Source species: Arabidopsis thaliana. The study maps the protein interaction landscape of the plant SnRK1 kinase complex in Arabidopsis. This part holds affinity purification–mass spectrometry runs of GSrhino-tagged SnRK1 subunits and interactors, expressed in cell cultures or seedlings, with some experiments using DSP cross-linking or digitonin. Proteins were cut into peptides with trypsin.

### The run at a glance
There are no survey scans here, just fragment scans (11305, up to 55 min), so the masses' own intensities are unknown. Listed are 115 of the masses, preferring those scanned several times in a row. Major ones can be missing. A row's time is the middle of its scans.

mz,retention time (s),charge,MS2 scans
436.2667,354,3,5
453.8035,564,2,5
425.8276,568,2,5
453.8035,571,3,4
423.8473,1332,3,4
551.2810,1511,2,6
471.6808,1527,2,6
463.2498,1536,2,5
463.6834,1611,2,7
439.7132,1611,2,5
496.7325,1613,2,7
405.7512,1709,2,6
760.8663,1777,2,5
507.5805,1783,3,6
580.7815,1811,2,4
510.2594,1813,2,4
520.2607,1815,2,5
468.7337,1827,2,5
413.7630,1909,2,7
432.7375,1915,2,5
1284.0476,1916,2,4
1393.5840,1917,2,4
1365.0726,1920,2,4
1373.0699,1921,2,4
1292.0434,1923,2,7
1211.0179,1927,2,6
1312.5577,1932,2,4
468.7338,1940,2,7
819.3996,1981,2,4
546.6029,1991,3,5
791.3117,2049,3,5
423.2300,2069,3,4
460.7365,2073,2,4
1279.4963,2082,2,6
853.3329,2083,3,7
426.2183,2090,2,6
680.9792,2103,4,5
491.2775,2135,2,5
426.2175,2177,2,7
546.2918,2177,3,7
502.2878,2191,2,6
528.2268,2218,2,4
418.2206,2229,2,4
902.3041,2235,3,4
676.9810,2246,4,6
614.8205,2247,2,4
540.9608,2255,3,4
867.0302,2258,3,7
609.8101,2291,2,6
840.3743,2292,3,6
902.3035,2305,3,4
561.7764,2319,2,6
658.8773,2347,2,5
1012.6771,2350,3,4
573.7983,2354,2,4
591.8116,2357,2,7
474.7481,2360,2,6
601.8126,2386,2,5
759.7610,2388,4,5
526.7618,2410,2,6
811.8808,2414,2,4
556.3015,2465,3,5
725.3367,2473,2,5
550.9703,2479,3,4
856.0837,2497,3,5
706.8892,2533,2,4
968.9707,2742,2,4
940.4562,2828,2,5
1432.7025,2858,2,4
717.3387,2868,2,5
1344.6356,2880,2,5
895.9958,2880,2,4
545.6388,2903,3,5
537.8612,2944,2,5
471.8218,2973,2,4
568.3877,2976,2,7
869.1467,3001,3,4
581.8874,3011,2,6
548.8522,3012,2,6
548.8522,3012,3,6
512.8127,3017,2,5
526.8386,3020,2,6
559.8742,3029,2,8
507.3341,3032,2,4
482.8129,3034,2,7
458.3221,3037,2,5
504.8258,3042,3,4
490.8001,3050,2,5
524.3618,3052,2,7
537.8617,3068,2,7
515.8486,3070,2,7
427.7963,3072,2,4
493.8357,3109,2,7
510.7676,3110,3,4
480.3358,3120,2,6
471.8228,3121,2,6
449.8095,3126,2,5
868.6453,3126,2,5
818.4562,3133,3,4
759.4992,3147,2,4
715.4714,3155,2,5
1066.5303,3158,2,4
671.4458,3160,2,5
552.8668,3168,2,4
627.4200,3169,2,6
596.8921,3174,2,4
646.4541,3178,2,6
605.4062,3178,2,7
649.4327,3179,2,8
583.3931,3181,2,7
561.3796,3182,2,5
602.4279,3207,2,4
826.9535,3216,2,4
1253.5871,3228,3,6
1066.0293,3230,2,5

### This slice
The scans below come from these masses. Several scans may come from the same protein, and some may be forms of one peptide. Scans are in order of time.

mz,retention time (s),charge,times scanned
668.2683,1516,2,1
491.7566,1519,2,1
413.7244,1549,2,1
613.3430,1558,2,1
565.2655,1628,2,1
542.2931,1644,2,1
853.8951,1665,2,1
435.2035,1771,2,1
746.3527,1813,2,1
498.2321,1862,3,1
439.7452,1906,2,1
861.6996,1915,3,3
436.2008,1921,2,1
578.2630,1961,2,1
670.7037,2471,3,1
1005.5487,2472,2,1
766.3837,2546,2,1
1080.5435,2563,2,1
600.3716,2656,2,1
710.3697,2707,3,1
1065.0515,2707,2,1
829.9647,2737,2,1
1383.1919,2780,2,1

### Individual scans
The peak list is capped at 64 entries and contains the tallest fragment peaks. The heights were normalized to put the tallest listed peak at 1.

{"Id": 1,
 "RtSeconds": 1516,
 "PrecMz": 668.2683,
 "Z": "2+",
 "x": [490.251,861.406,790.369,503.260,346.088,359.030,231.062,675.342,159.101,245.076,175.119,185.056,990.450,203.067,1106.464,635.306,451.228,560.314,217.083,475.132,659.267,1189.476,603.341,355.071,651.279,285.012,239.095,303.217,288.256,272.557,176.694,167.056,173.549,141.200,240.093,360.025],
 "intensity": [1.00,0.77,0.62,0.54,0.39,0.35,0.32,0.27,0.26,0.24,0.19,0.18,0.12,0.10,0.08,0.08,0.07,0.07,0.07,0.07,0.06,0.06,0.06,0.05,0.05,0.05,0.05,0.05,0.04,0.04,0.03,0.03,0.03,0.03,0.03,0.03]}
Putative IDs:
* DDDEADDEQKR, probability 99%
Identified fragments: 861.406 -> y7 | 790.369 -> y6 | 346.088 -> b3 | 231.062 -> b2 | 675.342 -> y5 | 245.076 -> internal DE | 175.119 -> y1 | 990.450 -> y8 | 203.067 -> a2 | 560.314 -> y4 | 217.083 -> internal DE-CO | 475.132 -> b4 | 659.267 -> parent-H2O²⁺ | 303.217 -> y2

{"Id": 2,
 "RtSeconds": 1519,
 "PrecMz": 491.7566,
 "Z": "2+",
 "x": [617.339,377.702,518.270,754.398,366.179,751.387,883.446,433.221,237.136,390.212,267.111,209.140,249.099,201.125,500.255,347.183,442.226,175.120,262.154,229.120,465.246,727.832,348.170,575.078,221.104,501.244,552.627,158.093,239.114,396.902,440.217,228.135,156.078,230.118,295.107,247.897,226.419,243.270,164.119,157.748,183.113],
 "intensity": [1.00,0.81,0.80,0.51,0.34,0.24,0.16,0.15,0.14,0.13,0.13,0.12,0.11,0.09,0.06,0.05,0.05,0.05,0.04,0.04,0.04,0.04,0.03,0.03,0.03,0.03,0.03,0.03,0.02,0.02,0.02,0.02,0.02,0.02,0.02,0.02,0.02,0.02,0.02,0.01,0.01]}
Putative IDs:
* VEHVQQSR, probability 99%
Identified fragments: 617.339 -> y5 | 377.702 -> y6²⁺ | 518.270 -> y4 | 754.398 -> y6 | 366.179 -> b3 | 883.446 -> y7 | 433.221 -> y7-H2O²⁺ | 237.136 -> internal HV | 390.212 -> y3 | 267.111 -> internal EH | 209.140 -> internal HV-CO | 249.099 -> internal EH-H2O | 201.125 -> a2 | 500.255 -> y4-H2O | 442.226 -> y7²⁺ | 175.120 -> y1 | 262.154 -> y2 | 229.120 -> b2 | 465.246 -> b4 | 348.170 -> b3-H2O | 501.244 -> y4-NH3 | 158.093 -> y1-NH3 | 239.114 -> internal EH-CO | 228.135 -> internal VQ

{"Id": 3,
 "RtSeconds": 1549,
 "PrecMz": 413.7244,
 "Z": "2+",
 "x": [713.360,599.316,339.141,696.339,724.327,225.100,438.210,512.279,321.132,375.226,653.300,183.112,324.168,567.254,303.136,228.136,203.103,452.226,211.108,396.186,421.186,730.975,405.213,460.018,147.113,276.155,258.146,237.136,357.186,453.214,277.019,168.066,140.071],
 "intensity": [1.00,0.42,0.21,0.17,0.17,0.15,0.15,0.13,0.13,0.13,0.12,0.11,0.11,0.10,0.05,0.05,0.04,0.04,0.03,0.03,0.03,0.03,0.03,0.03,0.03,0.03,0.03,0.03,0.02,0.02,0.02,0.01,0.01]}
Putative IDs:
* LNHSDLK, probability 45%
* LNSHDLK, probability 10%
Two adjacent residues could be the other way round.
Identified fragments for the first candidate: 713.360 -> y6 | 599.316 -> y5 | 339.141 -> internal NHS | 696.339 -> y6-NH3 | 225.100 -> internal HS | 321.132 -> internal NHS-H2O | 375.226 -> y3 | 567.254 -> b5 | 228.136 -> b2 | 452.226 -> b4 | 211.108 -> b2-NH3 | 405.213 -> parent-NH3²⁺ | 147.113 -> y1 | 357.186 -> y6²⁺ | 453.214 -> internal HSDL

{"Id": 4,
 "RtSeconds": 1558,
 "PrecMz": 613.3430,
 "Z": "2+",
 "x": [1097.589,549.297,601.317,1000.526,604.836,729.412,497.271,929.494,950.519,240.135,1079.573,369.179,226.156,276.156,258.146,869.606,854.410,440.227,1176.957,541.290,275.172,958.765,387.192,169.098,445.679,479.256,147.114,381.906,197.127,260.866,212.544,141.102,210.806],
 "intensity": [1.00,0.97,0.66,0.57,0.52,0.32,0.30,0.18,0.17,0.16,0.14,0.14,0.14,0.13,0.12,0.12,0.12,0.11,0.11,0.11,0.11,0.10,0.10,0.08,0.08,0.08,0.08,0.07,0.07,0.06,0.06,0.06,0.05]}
Putative IDs:
* KPAAEKPVEEK, probability 99%
Identified fragments: 1097.589 -> y10 | 549.297 -> y10²⁺ | 601.317 -> y5 | 1000.526 -> y9 | 604.836 -> parent-NH3²⁺ | 729.412 -> y6 | 497.271 -> b5 | 929.494 -> y8 | 950.519 -> b9 | 240.135 -> b5-H2O²⁺ | 1079.573 -> b10 | 369.179 -> internal PAAE | 226.156 -> b2 | 276.156 -> y2 | 258.146 -> y2-H2O | 387.192 -> y3-H2O | 169.098 -> internal PA | 479.256 -> b5-H2O | 147.114 -> y1 | 197.127 -> internal PV | 141.102 -> internal PA-CO

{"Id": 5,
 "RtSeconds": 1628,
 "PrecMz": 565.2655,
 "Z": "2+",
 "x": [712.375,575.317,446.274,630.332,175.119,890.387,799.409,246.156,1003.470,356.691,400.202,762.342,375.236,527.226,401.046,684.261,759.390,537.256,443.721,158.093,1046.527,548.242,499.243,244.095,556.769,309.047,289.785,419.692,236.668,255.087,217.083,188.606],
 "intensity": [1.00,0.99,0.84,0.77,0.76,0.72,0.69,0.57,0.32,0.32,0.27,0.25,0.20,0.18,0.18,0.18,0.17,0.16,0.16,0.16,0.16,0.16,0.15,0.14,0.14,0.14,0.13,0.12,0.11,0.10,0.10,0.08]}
Putative IDs:
* GGESSHEASLR, probability 99%
Identified fragments: 712.375 -> y6 | 575.317 -> y5 | 446.274 -> y4 | 175.119 -> y1 | 799.409 -> y7 | 356.691 -> y6²⁺ | 375.236 -> y3 | 684.261 -> b7 | 443.721 -> y8²⁺ | 158.093 -> y1-NH3 | 499.243 -> y9-H2O²⁺ | 244.095 -> b3 | 217.083 -> internal ES

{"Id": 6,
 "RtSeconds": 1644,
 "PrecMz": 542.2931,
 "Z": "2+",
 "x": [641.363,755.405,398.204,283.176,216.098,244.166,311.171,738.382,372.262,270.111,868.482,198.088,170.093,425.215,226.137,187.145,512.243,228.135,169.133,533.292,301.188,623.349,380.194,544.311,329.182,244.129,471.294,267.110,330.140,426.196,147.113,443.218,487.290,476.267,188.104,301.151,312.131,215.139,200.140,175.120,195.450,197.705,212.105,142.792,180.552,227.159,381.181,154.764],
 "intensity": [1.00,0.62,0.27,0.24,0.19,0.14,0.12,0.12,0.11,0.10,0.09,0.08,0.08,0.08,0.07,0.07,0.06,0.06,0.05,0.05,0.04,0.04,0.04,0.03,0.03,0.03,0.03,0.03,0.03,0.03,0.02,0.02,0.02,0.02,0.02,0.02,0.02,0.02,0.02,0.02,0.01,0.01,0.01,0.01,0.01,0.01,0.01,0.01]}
Putative IDs:
* GGTINPGDKPK, probability 99%
Identified fragments: 641.363 -> y6 | 755.405 -> y7 | 398.204 -> internal PGDK | 216.098 -> b3 | 244.166 -> y2 | 311.171 -> b4-H2O | 738.382 -> y7-NH3 | 372.262 -> y3 | 270.111 -> internal PGD | 868.482 -> y8 | 198.088 -> b3-H2O | 425.215 -> b5-H2O | 187.145 -> internal TI-CO | 228.135 -> internal IN | 533.292 -> parent-H2O²⁺ | 301.188 -> a4 | 623.349 -> y6-H2O | 544.311 -> y5 | 329.182 -> b4 | 244.129 -> internal DK | 426.196 -> b5-NH3 | 147.113 -> y1 | 487.290 -> y4 | 476.267 -> y9-H2O²⁺ | 188.104 -> a3 | 301.151 -> internal GDK | 215.139 -> internal TI | 200.140 -> internal IN-CO | 212.105 -> internal NP

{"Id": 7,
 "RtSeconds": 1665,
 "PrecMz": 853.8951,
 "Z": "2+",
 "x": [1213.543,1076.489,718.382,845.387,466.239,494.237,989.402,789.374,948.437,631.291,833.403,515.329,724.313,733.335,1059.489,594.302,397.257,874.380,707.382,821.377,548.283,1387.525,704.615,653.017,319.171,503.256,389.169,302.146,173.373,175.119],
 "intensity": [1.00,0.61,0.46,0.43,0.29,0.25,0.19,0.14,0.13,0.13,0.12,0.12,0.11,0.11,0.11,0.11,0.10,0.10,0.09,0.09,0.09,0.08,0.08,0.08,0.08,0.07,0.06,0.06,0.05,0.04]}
Putative IDs:
* IENHHQDDGLTQSGR, probability 99%
Identified fragments: 1213.543 -> y11 | 1076.489 -> y10 | 718.382 -> y7 | 845.387 -> parent-NH3²⁺ | 466.239 -> a4 | 494.237 -> b4 | 989.402 -> b8 | 948.437 -> y9 | 631.291 -> b5 | 833.403 -> y8 | 724.313 -> y13-NH3²⁺ | 874.380 -> b7 | 548.283 -> y5 | 319.171 -> y3 | 389.169 -> internal NHH | 302.146 -> y3-NH3 | 175.119 -> y1

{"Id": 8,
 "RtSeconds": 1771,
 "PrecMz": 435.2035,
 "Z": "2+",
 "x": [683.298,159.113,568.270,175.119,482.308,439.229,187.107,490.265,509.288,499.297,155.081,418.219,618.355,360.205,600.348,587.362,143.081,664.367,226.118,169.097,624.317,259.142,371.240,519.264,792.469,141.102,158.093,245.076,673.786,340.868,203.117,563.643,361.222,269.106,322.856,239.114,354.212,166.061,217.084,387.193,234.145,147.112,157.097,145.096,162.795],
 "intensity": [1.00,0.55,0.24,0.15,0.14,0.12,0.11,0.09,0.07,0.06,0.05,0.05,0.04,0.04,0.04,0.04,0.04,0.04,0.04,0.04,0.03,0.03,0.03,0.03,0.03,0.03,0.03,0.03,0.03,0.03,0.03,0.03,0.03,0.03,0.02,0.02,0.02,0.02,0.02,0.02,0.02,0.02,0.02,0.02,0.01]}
Putative IDs:
* SVDEYTR, probability 95%
Identified fragments: 683.298 -> y5 | 159.113 -> a2 | 568.270 -> y4 | 175.119 -> y1 | 439.229 -> y3 | 187.107 -> b2 | 169.097 -> b2-H2O | 259.142 -> y2-NH3 | 158.093 -> y1-NH3 | 245.076 -> internal DE

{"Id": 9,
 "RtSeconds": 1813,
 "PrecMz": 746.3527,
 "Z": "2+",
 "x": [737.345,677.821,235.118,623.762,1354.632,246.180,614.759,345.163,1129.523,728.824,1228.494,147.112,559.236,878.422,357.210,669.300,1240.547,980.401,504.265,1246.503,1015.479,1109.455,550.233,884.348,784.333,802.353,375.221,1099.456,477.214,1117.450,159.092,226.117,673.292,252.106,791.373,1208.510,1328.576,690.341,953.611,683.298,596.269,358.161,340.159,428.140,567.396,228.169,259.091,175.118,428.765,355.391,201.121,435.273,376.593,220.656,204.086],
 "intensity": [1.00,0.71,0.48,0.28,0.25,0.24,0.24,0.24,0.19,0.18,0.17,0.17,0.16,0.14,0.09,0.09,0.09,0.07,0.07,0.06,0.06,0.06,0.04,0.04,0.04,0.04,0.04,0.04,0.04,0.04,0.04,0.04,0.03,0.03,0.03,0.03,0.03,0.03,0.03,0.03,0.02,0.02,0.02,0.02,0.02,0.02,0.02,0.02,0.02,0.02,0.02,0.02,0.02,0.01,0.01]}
Putative IDs:
* HPQNHSTWEEVK, probability 99%
Identified fragments: 737.345 -> parent-H2O²⁺ | 677.821 -> y11²⁺ | 235.118 -> b2 | 623.762 -> b10²⁺ | 1354.632 -> y11 | 246.180 -> y2 | 614.759 -> b10-H2O²⁺ | 345.163 -> b3-H2O | 1129.523 -> y9 | 1228.494 -> b10-H2O | 147.112 -> y1 | 559.236 -> b9²⁺ | 878.422 -> y7 | 357.210 -> y3-H2O | 669.300 -> y11-NH3²⁺ | 1240.547 -> y10-NH3 | 504.265 -> y4 | 1246.503 -> b10 | 1015.479 -> y8 | 550.233 -> b9-H2O²⁺ | 784.333 -> b7-H2O | 802.353 -> b7 | 375.221 -> y3 | 1099.456 -> b9-H2O | 477.214 -> b4 | 159.092 -> W immonium | 226.117 -> internal PQ | 673.292 -> b11²⁺ | 252.106 -> internal NH | 690.341 -> y5 | 683.298 -> b6-H2O | 596.269 -> b5-H2O | 358.161 -> internal EEV | 340.159 -> internal PQN | 228.169 -> y2-H2O | 259.091 -> internal EE

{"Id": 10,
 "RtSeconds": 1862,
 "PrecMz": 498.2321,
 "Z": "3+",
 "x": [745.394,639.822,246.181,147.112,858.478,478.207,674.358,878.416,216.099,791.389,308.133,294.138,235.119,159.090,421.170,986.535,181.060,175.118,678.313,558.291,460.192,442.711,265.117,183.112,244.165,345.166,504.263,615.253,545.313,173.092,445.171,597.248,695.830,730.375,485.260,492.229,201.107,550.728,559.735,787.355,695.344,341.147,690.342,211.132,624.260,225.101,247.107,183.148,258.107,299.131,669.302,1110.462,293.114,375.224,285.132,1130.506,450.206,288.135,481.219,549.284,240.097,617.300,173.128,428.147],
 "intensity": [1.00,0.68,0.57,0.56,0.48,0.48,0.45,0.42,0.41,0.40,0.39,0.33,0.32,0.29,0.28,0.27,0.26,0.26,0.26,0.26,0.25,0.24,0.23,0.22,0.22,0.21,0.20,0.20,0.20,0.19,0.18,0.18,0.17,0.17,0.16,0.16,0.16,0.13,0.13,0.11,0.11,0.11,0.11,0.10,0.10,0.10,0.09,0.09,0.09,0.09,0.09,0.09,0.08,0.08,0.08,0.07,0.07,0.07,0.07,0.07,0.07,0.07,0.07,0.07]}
Against scan 9, the neutral mass is about 0.98 Da heavier. Shared peaks include that scan's b2, y1, y2, y3, y4, y5 and y7. Moved by the same mass, divided by the ion's charge: that scan's b4 to 478.207, b9²⁺ to 559.735, b10²⁺ to 624.260, y9 to 1130.506, y11²⁺ to 678.313.
Putative IDs:
* HPQN(deam)HSTWEEVK, probability 99%
Identified fragments: 246.181 -> y2 | 147.112 -> y1 | 478.207 -> b4 | 878.416 -> y7 | 791.389 -> y6 | 308.133 -> b5²⁺ | 235.119 -> b2 | 159.090 -> W immonium | 678.313 -> y11²⁺ | 460.192 -> b4-H2O | 345.166 -> b3-H2O | 504.263 -> y4 | 615.253 -> b5 | 445.171 -> internal WEE | 597.248 -> b5-H2O | 492.229 -> parent-H2O³⁺ | 550.728 -> b9-H2O²⁺ | 559.735 -> b9²⁺ | 341.147 -> internal PQN(deam) | 690.342 -> y5 | 624.260 -> b10²⁺ | 299.131 -> b5-H2O²⁺ | 669.302 -> y11-H2O²⁺ | 375.224 -> y3 | 1130.506 -> y9 | 450.206 -> a4 | 288.135 -> internal TW

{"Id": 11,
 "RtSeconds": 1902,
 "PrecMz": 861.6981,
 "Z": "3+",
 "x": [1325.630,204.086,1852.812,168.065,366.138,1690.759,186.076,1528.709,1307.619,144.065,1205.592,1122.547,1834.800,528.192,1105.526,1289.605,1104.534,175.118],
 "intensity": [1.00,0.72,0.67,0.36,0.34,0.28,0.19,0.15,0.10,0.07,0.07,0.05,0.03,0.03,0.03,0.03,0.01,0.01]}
Putative IDs: unidentified

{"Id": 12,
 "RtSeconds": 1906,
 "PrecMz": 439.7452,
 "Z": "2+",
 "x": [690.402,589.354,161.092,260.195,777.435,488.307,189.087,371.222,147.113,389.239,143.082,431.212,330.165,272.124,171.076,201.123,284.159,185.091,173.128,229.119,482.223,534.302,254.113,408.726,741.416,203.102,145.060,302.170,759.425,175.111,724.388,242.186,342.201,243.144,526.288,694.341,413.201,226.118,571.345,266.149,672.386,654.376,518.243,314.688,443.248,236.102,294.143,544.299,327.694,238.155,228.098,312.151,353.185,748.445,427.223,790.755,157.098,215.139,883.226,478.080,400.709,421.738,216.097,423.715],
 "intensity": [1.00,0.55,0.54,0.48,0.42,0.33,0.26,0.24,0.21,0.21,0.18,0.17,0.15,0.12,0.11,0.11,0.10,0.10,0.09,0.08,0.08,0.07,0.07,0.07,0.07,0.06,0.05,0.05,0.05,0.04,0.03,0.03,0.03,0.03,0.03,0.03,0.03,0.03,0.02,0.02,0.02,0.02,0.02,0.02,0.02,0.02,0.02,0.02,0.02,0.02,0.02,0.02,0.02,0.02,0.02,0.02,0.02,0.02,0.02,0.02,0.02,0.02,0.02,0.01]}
Putative IDs:
* TTSLSEIK, probability 98%
Identified fragments: 589.354 -> y5 | 260.195 -> y2 | 777.435 -> y7 | 147.113 -> y1 | 389.239 -> y3 | 330.165 -> internal LSE | 272.124 -> b3-H2O | 284.159 -> internal TSL-H2O | 185.091 -> b2-H2O | 203.102 -> b2 | 302.170 -> internal TSL | 759.425 -> y7-H2O | 242.186 -> y2-H2O | 571.345 -> y5-H2O | 443.248 -> internal LSEI

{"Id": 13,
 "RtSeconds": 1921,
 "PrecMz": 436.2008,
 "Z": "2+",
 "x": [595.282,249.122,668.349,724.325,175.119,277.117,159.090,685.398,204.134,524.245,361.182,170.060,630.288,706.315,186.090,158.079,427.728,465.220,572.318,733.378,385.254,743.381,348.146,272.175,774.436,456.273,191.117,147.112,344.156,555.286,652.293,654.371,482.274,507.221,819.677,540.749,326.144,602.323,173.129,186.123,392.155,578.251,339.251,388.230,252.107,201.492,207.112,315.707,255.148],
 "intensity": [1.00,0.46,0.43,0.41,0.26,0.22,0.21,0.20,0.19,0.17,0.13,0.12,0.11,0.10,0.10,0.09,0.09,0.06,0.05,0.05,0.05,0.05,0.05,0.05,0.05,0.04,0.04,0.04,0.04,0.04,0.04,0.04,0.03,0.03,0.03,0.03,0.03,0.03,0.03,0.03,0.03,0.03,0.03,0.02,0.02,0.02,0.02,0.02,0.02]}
Putative IDs:
* FEAYGER, probability 99%
Identified fragments: 595.282 -> y5 | 249.122 -> a2 | 724.325 -> y6 | 175.119 -> y1 | 277.117 -> b2 | 524.245 -> y4 | 361.182 -> y3 | 706.315 -> y6-H2O | 344.156 -> y3-NH3 | 507.221 -> y4-NH3 | 578.251 -> y5-NH3

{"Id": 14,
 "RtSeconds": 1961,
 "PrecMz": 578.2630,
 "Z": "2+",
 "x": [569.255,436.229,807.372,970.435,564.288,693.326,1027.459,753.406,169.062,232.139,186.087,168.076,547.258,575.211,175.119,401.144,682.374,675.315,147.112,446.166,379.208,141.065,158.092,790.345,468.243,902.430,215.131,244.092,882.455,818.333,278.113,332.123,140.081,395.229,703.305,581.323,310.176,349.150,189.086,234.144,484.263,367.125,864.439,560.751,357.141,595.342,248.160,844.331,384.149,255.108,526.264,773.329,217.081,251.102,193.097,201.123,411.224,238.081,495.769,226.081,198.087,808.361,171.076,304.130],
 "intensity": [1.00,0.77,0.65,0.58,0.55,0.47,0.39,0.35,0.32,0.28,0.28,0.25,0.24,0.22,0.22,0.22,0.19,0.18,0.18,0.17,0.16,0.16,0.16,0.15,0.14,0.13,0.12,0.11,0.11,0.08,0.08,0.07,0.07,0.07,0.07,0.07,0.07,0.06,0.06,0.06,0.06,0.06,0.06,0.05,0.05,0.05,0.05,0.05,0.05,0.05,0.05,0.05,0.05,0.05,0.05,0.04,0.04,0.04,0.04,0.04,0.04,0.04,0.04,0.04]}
Putative IDs:
* QGYNEQGFGR, probability 99%
Identified fragments: 569.255 -> parent-H2O²⁺ | 436.229 -> y4 | 807.372 -> y7 | 970.435 -> y8 | 564.288 -> y5 | 693.326 -> y6 | 1027.459 -> y9 | 169.062 -> b2-NH3 | 232.139 -> y2 | 186.087 -> b2 | 168.076 -> b2-H2O | 547.258 -> y5-NH3 | 575.211 -> b5-NH3 | 175.119 -> y1 | 675.315 -> y6-H2O | 446.166 -> b4-NH3 | 379.208 -> y3 | 158.092 -> a2 | 790.345 -> y7-NH3 | 244.092 -> internal NE | 278.113 -> internal YN | 332.123 -> b3-NH3 | 349.150 -> b3 | 226.081 -> internal NE-H2O

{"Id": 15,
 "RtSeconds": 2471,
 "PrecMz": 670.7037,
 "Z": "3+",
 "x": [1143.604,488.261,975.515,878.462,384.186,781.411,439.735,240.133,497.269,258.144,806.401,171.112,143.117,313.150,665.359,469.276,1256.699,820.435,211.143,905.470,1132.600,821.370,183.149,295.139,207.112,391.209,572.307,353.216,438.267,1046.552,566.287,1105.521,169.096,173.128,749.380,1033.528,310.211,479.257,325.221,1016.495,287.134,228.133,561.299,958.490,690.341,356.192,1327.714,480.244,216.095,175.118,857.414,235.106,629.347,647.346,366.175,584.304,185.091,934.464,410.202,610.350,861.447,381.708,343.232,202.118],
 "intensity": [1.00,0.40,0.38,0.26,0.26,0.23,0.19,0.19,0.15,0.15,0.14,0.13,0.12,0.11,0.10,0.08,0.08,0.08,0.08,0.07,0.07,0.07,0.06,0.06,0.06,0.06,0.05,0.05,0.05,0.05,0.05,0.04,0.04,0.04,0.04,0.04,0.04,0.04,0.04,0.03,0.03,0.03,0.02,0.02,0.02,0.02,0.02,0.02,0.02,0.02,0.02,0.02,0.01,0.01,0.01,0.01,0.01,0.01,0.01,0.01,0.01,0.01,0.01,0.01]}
Putative IDs:
* AVSLPSQALPAPPPGHMAIR, probability 99%
Identified fragments: 1143.604 -> y11 | 488.261 -> y9²⁺ | 975.515 -> y9 | 878.462 -> y8 | 384.186 -> internal PSQA | 781.411 -> y7 | 439.735 -> y8²⁺ | 240.133 -> b3-H2O | 497.269 -> internal PSQAL | 258.144 -> b3 | 171.112 -> b2 | 143.117 -> a2 | 313.150 -> internal PSQ | 665.359 -> b7-H2O | 1256.699 -> y12 | 820.435 -> y16²⁺ | 211.143 -> internal LP | 183.149 -> internal LP-CO | 295.139 -> internal PSQ-H2O | 391.209 -> y7²⁺ | 572.307 -> y11²⁺ | 353.216 -> b4-H2O | 1046.552 -> y10 | 169.096 -> internal PA | 287.134 -> internal SQA | 958.490 -> y9-NH3 | 1327.714 -> y13 | 216.095 -> internal SQ | 175.118 -> y1 | 185.091 -> internal PS

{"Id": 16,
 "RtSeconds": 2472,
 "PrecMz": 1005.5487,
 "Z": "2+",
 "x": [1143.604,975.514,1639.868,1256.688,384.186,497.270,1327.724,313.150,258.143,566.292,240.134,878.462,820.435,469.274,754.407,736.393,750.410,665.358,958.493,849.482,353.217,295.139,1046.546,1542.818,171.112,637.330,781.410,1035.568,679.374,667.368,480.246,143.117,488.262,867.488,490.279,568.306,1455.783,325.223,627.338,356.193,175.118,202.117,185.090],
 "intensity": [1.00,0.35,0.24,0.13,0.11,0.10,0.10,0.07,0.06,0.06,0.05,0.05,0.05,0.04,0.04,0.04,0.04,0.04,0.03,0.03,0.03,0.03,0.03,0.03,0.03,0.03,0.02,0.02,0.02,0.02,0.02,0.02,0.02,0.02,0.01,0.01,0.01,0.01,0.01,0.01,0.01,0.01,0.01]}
The same neutral mass as scan 15, in a different charge state and at about the same time. Shared peaks include scan 15's y7, y8, y9, y10, y11, y12, y13 and y16²⁺.
Putative IDs:
* AVSLPSQALPAPPPGHMAIR, probability 99%
Identified fragments: 1143.604 -> y11 | 975.514 -> y9 | 1639.868 -> y16 | 1256.688 -> y12 | 384.186 -> internal PSQA | 497.270 -> internal PSQAL | 1327.724 -> y13 | 313.150 -> internal PSQ | 258.143 -> b3 | 240.134 -> b3-H2O | 878.462 -> y8 | 820.435 -> y16²⁺ | 754.407 -> b8 | 736.393 -> b8-H2O | 665.358 -> b7-H2O | 958.493 -> y9-NH3 | 849.482 -> b9-H2O | 353.217 -> b4-H2O | 295.139 -> internal PSQ-H2O | 1046.546 -> y10 | 1542.818 -> y15 | 171.112 -> b2 | 781.410 -> y7 | 143.117 -> a2 | 867.488 -> b9 | 490.279 -> y4 | 1455.783 -> y14 | 627.338 -> y5 | 175.118 -> y1 | 185.090 -> internal PS

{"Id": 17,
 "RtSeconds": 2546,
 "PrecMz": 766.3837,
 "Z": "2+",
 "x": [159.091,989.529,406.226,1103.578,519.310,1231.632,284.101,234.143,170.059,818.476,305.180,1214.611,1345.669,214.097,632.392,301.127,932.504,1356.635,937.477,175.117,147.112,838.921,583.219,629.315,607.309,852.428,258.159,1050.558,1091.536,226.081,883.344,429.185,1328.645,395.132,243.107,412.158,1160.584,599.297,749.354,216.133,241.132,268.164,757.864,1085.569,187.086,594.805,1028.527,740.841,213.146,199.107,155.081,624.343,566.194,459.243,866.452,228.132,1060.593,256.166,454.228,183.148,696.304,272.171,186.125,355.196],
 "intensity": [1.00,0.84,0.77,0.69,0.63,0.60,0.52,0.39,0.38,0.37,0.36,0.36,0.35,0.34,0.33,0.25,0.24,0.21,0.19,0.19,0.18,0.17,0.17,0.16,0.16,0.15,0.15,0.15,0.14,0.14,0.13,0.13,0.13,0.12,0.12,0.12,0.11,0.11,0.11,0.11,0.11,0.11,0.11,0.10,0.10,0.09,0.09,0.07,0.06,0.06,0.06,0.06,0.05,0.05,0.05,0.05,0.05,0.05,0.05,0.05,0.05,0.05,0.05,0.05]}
Putative IDs:
* WNQNGNWLLTASK, probability 99%
Identified fragments: 159.091 -> W immonium | 989.529 -> y9 | 406.226 -> y4 | 1103.578 -> y10 | 519.310 -> y5 | 1231.632 -> y11 | 284.101 -> b2-NH3 | 234.143 -> y2 | 818.476 -> y7 | 305.180 -> y3 | 1214.611 -> y11-NH3 | 1345.669 -> y12 | 632.392 -> y6 | 301.127 -> b2 | 932.504 -> y8 | 147.112 -> y1 | 583.219 -> b5-NH3 | 607.309 -> y11-H2O²⁺ | 883.344 -> b7-NH3 | 429.185 -> b3 | 1328.645 -> y12-NH3 | 243.107 -> internal NQ | 412.158 -> b3-NH3 | 216.133 -> y2-H2O | 757.864 -> parent-NH3²⁺ | 1085.569 -> y10-H2O

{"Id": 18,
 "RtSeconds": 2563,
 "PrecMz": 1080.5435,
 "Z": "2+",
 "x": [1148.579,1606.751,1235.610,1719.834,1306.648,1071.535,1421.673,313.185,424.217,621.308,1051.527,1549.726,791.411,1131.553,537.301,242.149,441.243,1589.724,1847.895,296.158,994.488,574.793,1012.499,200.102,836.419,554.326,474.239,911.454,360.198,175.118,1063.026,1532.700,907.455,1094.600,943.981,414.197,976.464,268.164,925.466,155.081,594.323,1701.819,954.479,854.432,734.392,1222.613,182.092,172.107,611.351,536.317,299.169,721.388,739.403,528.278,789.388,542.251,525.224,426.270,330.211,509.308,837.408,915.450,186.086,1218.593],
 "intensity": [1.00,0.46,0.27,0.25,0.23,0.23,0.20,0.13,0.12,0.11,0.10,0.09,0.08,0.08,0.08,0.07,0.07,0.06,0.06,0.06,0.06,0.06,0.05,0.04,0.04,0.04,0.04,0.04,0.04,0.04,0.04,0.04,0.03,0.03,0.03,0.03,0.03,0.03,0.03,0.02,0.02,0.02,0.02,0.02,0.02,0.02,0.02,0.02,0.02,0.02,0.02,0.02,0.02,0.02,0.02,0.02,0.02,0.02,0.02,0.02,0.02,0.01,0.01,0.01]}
Putative IDs: no reliable match

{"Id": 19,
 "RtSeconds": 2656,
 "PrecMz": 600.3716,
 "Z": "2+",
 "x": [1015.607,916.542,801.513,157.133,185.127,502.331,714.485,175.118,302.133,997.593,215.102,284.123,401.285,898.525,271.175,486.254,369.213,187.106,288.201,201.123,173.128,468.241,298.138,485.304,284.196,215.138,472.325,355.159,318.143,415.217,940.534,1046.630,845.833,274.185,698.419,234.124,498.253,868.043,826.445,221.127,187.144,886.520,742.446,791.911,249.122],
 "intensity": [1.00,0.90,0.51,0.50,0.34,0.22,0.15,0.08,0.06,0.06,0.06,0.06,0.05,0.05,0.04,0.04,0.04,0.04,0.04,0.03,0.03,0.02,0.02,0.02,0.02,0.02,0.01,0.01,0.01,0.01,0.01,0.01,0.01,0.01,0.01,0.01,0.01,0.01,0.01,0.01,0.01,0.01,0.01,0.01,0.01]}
Putative IDs:
* AIVDSIVTIIR, probability 99%
Identified fragments: 1015.607 -> y9 | 916.542 -> y8 | 801.513 -> y7 | 157.133 -> a2 | 185.127 -> b2 | 502.331 -> y4 | 714.485 -> y6 | 175.118 -> y1 | 302.133 -> internal VDS | 997.593 -> y9-H2O | 215.102 -> internal VD | 284.123 -> internal VDS-H2O | 401.285 -> y3 | 898.525 -> y8-H2O | 271.175 -> y2-NH3 | 486.254 -> b5 | 187.106 -> internal VD-CO | 288.201 -> y2 | 201.123 -> internal SI | 173.128 -> internal SI-CO | 468.241 -> b5-H2O | 485.304 -> y4-NH3 | 284.196 -> b3 | 215.138 -> internal TI | 415.217 -> internal IVDS | 187.144 -> internal TI-CO

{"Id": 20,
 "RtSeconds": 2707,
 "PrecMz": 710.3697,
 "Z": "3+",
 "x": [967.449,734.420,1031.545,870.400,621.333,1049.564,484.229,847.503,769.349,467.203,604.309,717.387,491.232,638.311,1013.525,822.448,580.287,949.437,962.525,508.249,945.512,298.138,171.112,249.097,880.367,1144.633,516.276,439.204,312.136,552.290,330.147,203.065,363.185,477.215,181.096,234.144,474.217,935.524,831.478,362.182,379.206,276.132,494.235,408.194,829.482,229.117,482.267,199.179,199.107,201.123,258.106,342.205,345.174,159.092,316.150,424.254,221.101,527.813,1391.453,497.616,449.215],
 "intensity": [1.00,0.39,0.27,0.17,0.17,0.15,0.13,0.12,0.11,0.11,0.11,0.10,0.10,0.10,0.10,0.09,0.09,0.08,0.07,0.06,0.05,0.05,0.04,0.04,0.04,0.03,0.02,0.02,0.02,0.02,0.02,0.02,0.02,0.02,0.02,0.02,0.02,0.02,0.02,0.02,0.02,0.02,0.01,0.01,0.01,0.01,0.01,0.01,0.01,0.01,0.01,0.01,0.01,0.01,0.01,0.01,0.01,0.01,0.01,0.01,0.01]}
Putative IDs:
* QHLELLLDSIPTMFQESK, probability 99%
Identified fragments: 967.449 -> y8 | 734.420 -> b6 | 1031.545 -> b9-H2O | 870.400 -> y7 | 621.333 -> b5 | 1049.564 -> b9 | 484.229 -> y8²⁺ | 847.503 -> b7 | 769.349 -> y6 | 604.309 -> b5-NH3 | 717.387 -> b6-NH3 | 638.311 -> y5 | 949.437 -> y8-H2O | 962.525 -> b8 | 508.249 -> b4 | 298.138 -> internal LDS-H2O | 171.112 -> internal PT-CO | 249.097 -> b2-NH3 | 1144.633 -> b10-H2O | 516.276 -> b9-H2O²⁺ | 312.136 -> internal PTM-H2O | 330.147 -> internal PTM | 203.065 -> internal DS | 363.185 -> y3 | 477.215 -> internal PTMF | 181.096 -> internal PT-H2O | 234.144 -> y2 | 474.217 -> y4-NH3 | 362.182 -> b3-NH3 | 379.206 -> b3 | 276.132 -> internal FQ | 829.482 -> b7-H2O | 229.117 -> internal LD | 199.107 -> internal PT | 201.123 -> internal SI | 258.106 -> internal QE | 345.174 -> y3-H2O | 316.150 -> internal LDS | 424.254 -> b7²⁺

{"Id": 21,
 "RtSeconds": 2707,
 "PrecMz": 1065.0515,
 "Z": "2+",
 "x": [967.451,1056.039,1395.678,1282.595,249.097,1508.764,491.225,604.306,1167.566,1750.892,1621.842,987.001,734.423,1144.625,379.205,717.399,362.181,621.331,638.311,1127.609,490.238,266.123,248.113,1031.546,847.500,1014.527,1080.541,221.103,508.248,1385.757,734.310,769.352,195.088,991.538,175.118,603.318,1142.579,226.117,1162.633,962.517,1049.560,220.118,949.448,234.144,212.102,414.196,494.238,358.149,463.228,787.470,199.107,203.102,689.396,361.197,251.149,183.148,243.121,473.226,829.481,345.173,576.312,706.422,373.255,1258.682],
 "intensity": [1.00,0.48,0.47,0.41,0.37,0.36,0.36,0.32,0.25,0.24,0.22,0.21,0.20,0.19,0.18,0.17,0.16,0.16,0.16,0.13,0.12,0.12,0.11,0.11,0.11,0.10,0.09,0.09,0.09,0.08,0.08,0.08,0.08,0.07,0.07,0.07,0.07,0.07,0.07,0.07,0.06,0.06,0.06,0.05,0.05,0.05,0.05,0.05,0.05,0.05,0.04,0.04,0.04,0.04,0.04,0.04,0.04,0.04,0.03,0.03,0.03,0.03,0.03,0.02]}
Same neutral mass as scan 20, at another charge and at about the same time. Shared peaks include that scan's b6, b7, b8, b9, y2, y5, y6 and y8.
Putative IDs:
* QHLELLLDSIPTMFQESK, probability 99%
Identified fragments: 967.451 -> y8 | 1056.039 -> parent-H2O²⁺ | 1395.678 -> y12 | 1282.595 -> y11 | 249.097 -> b2-NH3 | 1508.764 -> y13 | 491.225 -> b4-NH3 | 604.306 -> b5-NH3 | 1167.566 -> y10 | 1750.892 -> y15 | 1621.842 -> y14 | 734.423 -> b6 | 1144.625 -> b10-H2O | 379.205 -> b3 | 717.399 -> b6-NH3 | 362.181 -> b3-NH3 | 621.331 -> b5 | 638.311 -> y5 | 490.238 -> b4-H2O | 266.123 -> b2 | 248.113 -> b2-H2O | 1031.546 -> b9-H2O | 847.500 -> b7 | 1080.541 -> y9 | 508.248 -> b4 | 734.310 -> internal PTMFQE | 769.352 -> y6 | 603.318 -> b5-H2O | 1162.633 -> b10 | 962.517 -> b8 | 1049.560 -> b9 | 949.448 -> y8-H2O | 234.144 -> y2 | 199.107 -> internal PT | 361.197 -> b3-H2O | 251.149 -> internal HL | 473.226 -> y4-H2O | 829.481 -> b7-H2O | 345.173 -> y3-H2O | 706.422 -> a6

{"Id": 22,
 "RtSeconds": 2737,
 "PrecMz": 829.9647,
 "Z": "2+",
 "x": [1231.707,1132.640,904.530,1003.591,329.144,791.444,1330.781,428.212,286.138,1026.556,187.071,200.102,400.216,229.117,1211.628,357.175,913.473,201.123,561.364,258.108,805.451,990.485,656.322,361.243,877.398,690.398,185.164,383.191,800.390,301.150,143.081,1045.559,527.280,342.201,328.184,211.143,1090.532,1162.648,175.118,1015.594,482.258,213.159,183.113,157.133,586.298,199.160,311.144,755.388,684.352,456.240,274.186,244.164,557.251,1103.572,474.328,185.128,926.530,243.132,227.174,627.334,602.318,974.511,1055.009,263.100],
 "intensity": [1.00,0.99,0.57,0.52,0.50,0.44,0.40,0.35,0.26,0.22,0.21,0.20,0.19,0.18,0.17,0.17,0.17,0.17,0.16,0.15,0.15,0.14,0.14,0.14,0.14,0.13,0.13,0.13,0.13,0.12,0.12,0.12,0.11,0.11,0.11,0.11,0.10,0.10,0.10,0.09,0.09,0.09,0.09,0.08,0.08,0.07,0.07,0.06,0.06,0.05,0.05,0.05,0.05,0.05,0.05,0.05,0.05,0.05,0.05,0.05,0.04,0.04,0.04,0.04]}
Putative IDs:
* AAGEVVEVLTESLTLK, probability 99%
Identified fragments: 1231.707 -> y11 | 1132.640 -> y10 | 904.530 -> y8 | 1003.591 -> y9 | 329.144 -> b4 | 791.444 -> y7 | 1330.781 -> y12 | 428.212 -> b5 | 286.138 -> internal GEV | 187.071 -> internal GE | 200.102 -> b3 | 400.216 -> a5 | 229.117 -> internal EV | 357.175 -> internal AGEV | 201.123 -> internal SL | 561.364 -> y5 | 258.108 -> internal AGE | 656.322 -> b7 | 361.243 -> y3 | 690.398 -> y6 | 185.164 -> internal VL-CO | 301.150 -> a4 | 143.081 -> b2 | 527.280 -> b6 | 342.201 -> internal EVL | 328.184 -> internal EVV | 213.159 -> internal VL | 183.113 -> internal SL-H2O | 755.388 -> b8 | 474.328 -> y4

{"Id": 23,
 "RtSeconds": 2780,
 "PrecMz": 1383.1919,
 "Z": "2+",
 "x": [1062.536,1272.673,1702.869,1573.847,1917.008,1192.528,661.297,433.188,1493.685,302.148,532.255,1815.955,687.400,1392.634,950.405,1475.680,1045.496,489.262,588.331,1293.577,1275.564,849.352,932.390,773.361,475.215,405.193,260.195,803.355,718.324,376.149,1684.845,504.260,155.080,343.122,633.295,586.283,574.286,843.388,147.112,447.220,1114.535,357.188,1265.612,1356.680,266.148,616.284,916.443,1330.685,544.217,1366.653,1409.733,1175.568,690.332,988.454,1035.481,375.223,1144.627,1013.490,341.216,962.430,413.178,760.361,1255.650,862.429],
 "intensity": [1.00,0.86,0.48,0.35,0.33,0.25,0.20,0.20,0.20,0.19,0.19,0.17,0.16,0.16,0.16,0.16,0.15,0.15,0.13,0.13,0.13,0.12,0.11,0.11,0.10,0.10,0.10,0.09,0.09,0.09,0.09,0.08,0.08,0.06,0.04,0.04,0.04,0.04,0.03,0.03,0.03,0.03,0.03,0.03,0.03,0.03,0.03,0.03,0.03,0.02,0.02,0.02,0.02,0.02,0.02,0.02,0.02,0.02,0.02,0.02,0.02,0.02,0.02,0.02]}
Putative IDs:
* PGFMVEGMTLETVTPIPYDVVNDLK, probability 99%
Identified fragments: 1062.536 -> y9 | 1272.673 -> y11 | 1702.869 -> y15 | 1573.847 -> y14 | 1917.008 -> y17 | 1192.528 -> b11 | 661.297 -> b6 | 433.188 -> b4 | 1493.685 -> b14 | 302.148 -> b3 | 532.255 -> b5 | 1815.955 -> y16 | 687.400 -> y6 | 1392.634 -> b13 | 950.405 -> b9 | 1475.680 -> b14-H2O | 489.262 -> y4 | 588.331 -> y5 | 1293.577 -> b12 | 1275.564 -> b12-H2O | 849.352 -> b8 | 932.390 -> b9-H2O | 475.215 -> internal MTLE | 405.193 -> a4 | 260.195 -> y2 | 718.324 -> b7 | 376.149 -> internal PYD | 504.260 -> a5 | 155.080 -> b2 | 586.283 -> internal PIPYD | 574.286 -> internal PYDVV | 147.112 -> y1 | 375.223 -> y3 | 1255.650 -> y11-NH3

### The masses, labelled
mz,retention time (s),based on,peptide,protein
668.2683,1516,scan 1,DDDEADDEQKR,RRC1
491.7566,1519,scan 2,VEHVQQSR,RPL21E (or a close relative)
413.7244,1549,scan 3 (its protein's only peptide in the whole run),LNHSDLK (only a guess),"PAB6, if the peptide is right (rests on one peptide)"
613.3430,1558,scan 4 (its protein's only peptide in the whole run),KPAAEKPVEEK,H2B (rests on one peptide)
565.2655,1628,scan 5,GGESSHEASLR,T22A6.30
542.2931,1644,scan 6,GGTINPGDKPK,RRC1
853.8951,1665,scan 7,IENHHQDDGLTQSGR,IQD29
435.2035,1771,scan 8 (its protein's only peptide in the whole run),SVDEYTR,DDB1- and CUL4-associated factor 13 (A0A7G2F4C7) (rests on one peptide)
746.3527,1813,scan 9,HPQNHSTWEEVK,RRC1
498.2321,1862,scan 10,HPQN(deam)HSTWEEVK,RRC1
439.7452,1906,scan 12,TTSLSEIK,FLZ5 (or a close relative)
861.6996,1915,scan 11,unknown,-
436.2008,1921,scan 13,FEAYGER,hypothetical protein (A0A7G2FG86)
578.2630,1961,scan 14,QGYNEQGFGR,FY
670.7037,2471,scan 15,AVSLPSQALPAPPPGHMAIR,RRC1
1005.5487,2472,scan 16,AVSLPSQALPAPPPGHMAIR,RRC1
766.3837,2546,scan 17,WNQNGNWLLTASK,FY
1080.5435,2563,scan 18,unknown,-
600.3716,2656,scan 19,AIVDSIVTIIR,At4g34450
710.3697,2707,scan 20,QHLELLLDSIPTMFQESK,SEC24C
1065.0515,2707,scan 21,QHLELLLDSIPTMFQESK,SEC24C
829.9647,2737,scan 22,AAGEVVEVLTESLTLK,RRC1 (or a close relative)
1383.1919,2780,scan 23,PGFMVEGMTLETVTPIPYDVVNDLK,RPL21E (or a close relative)

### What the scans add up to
- Scans 1, 6, 9, 10, 15, 16 and 22: 5 peptides of Protein RRC1 (RRC1, Q9C5J3). These scans cover residues 55-65, 260-279, 472-487, 682-693 and 746-756 of its 946 residues. 1 of the peptides could also come from a close relative.
- Scans 2 and 23: 2 peptides of Large ribosomal subunit protein eL21x/eL21w (RPL21E, Q9FDZ9). These scans cover residues 93-100 and 137-161 of its 164 residues. Each could also come from a close relative.
- Scans 14 and 17: 2 peptides of Flowering time control protein FY (FY, Q6NLV4). These scans cover residues 299-311 and 421-430 of its 647 residues.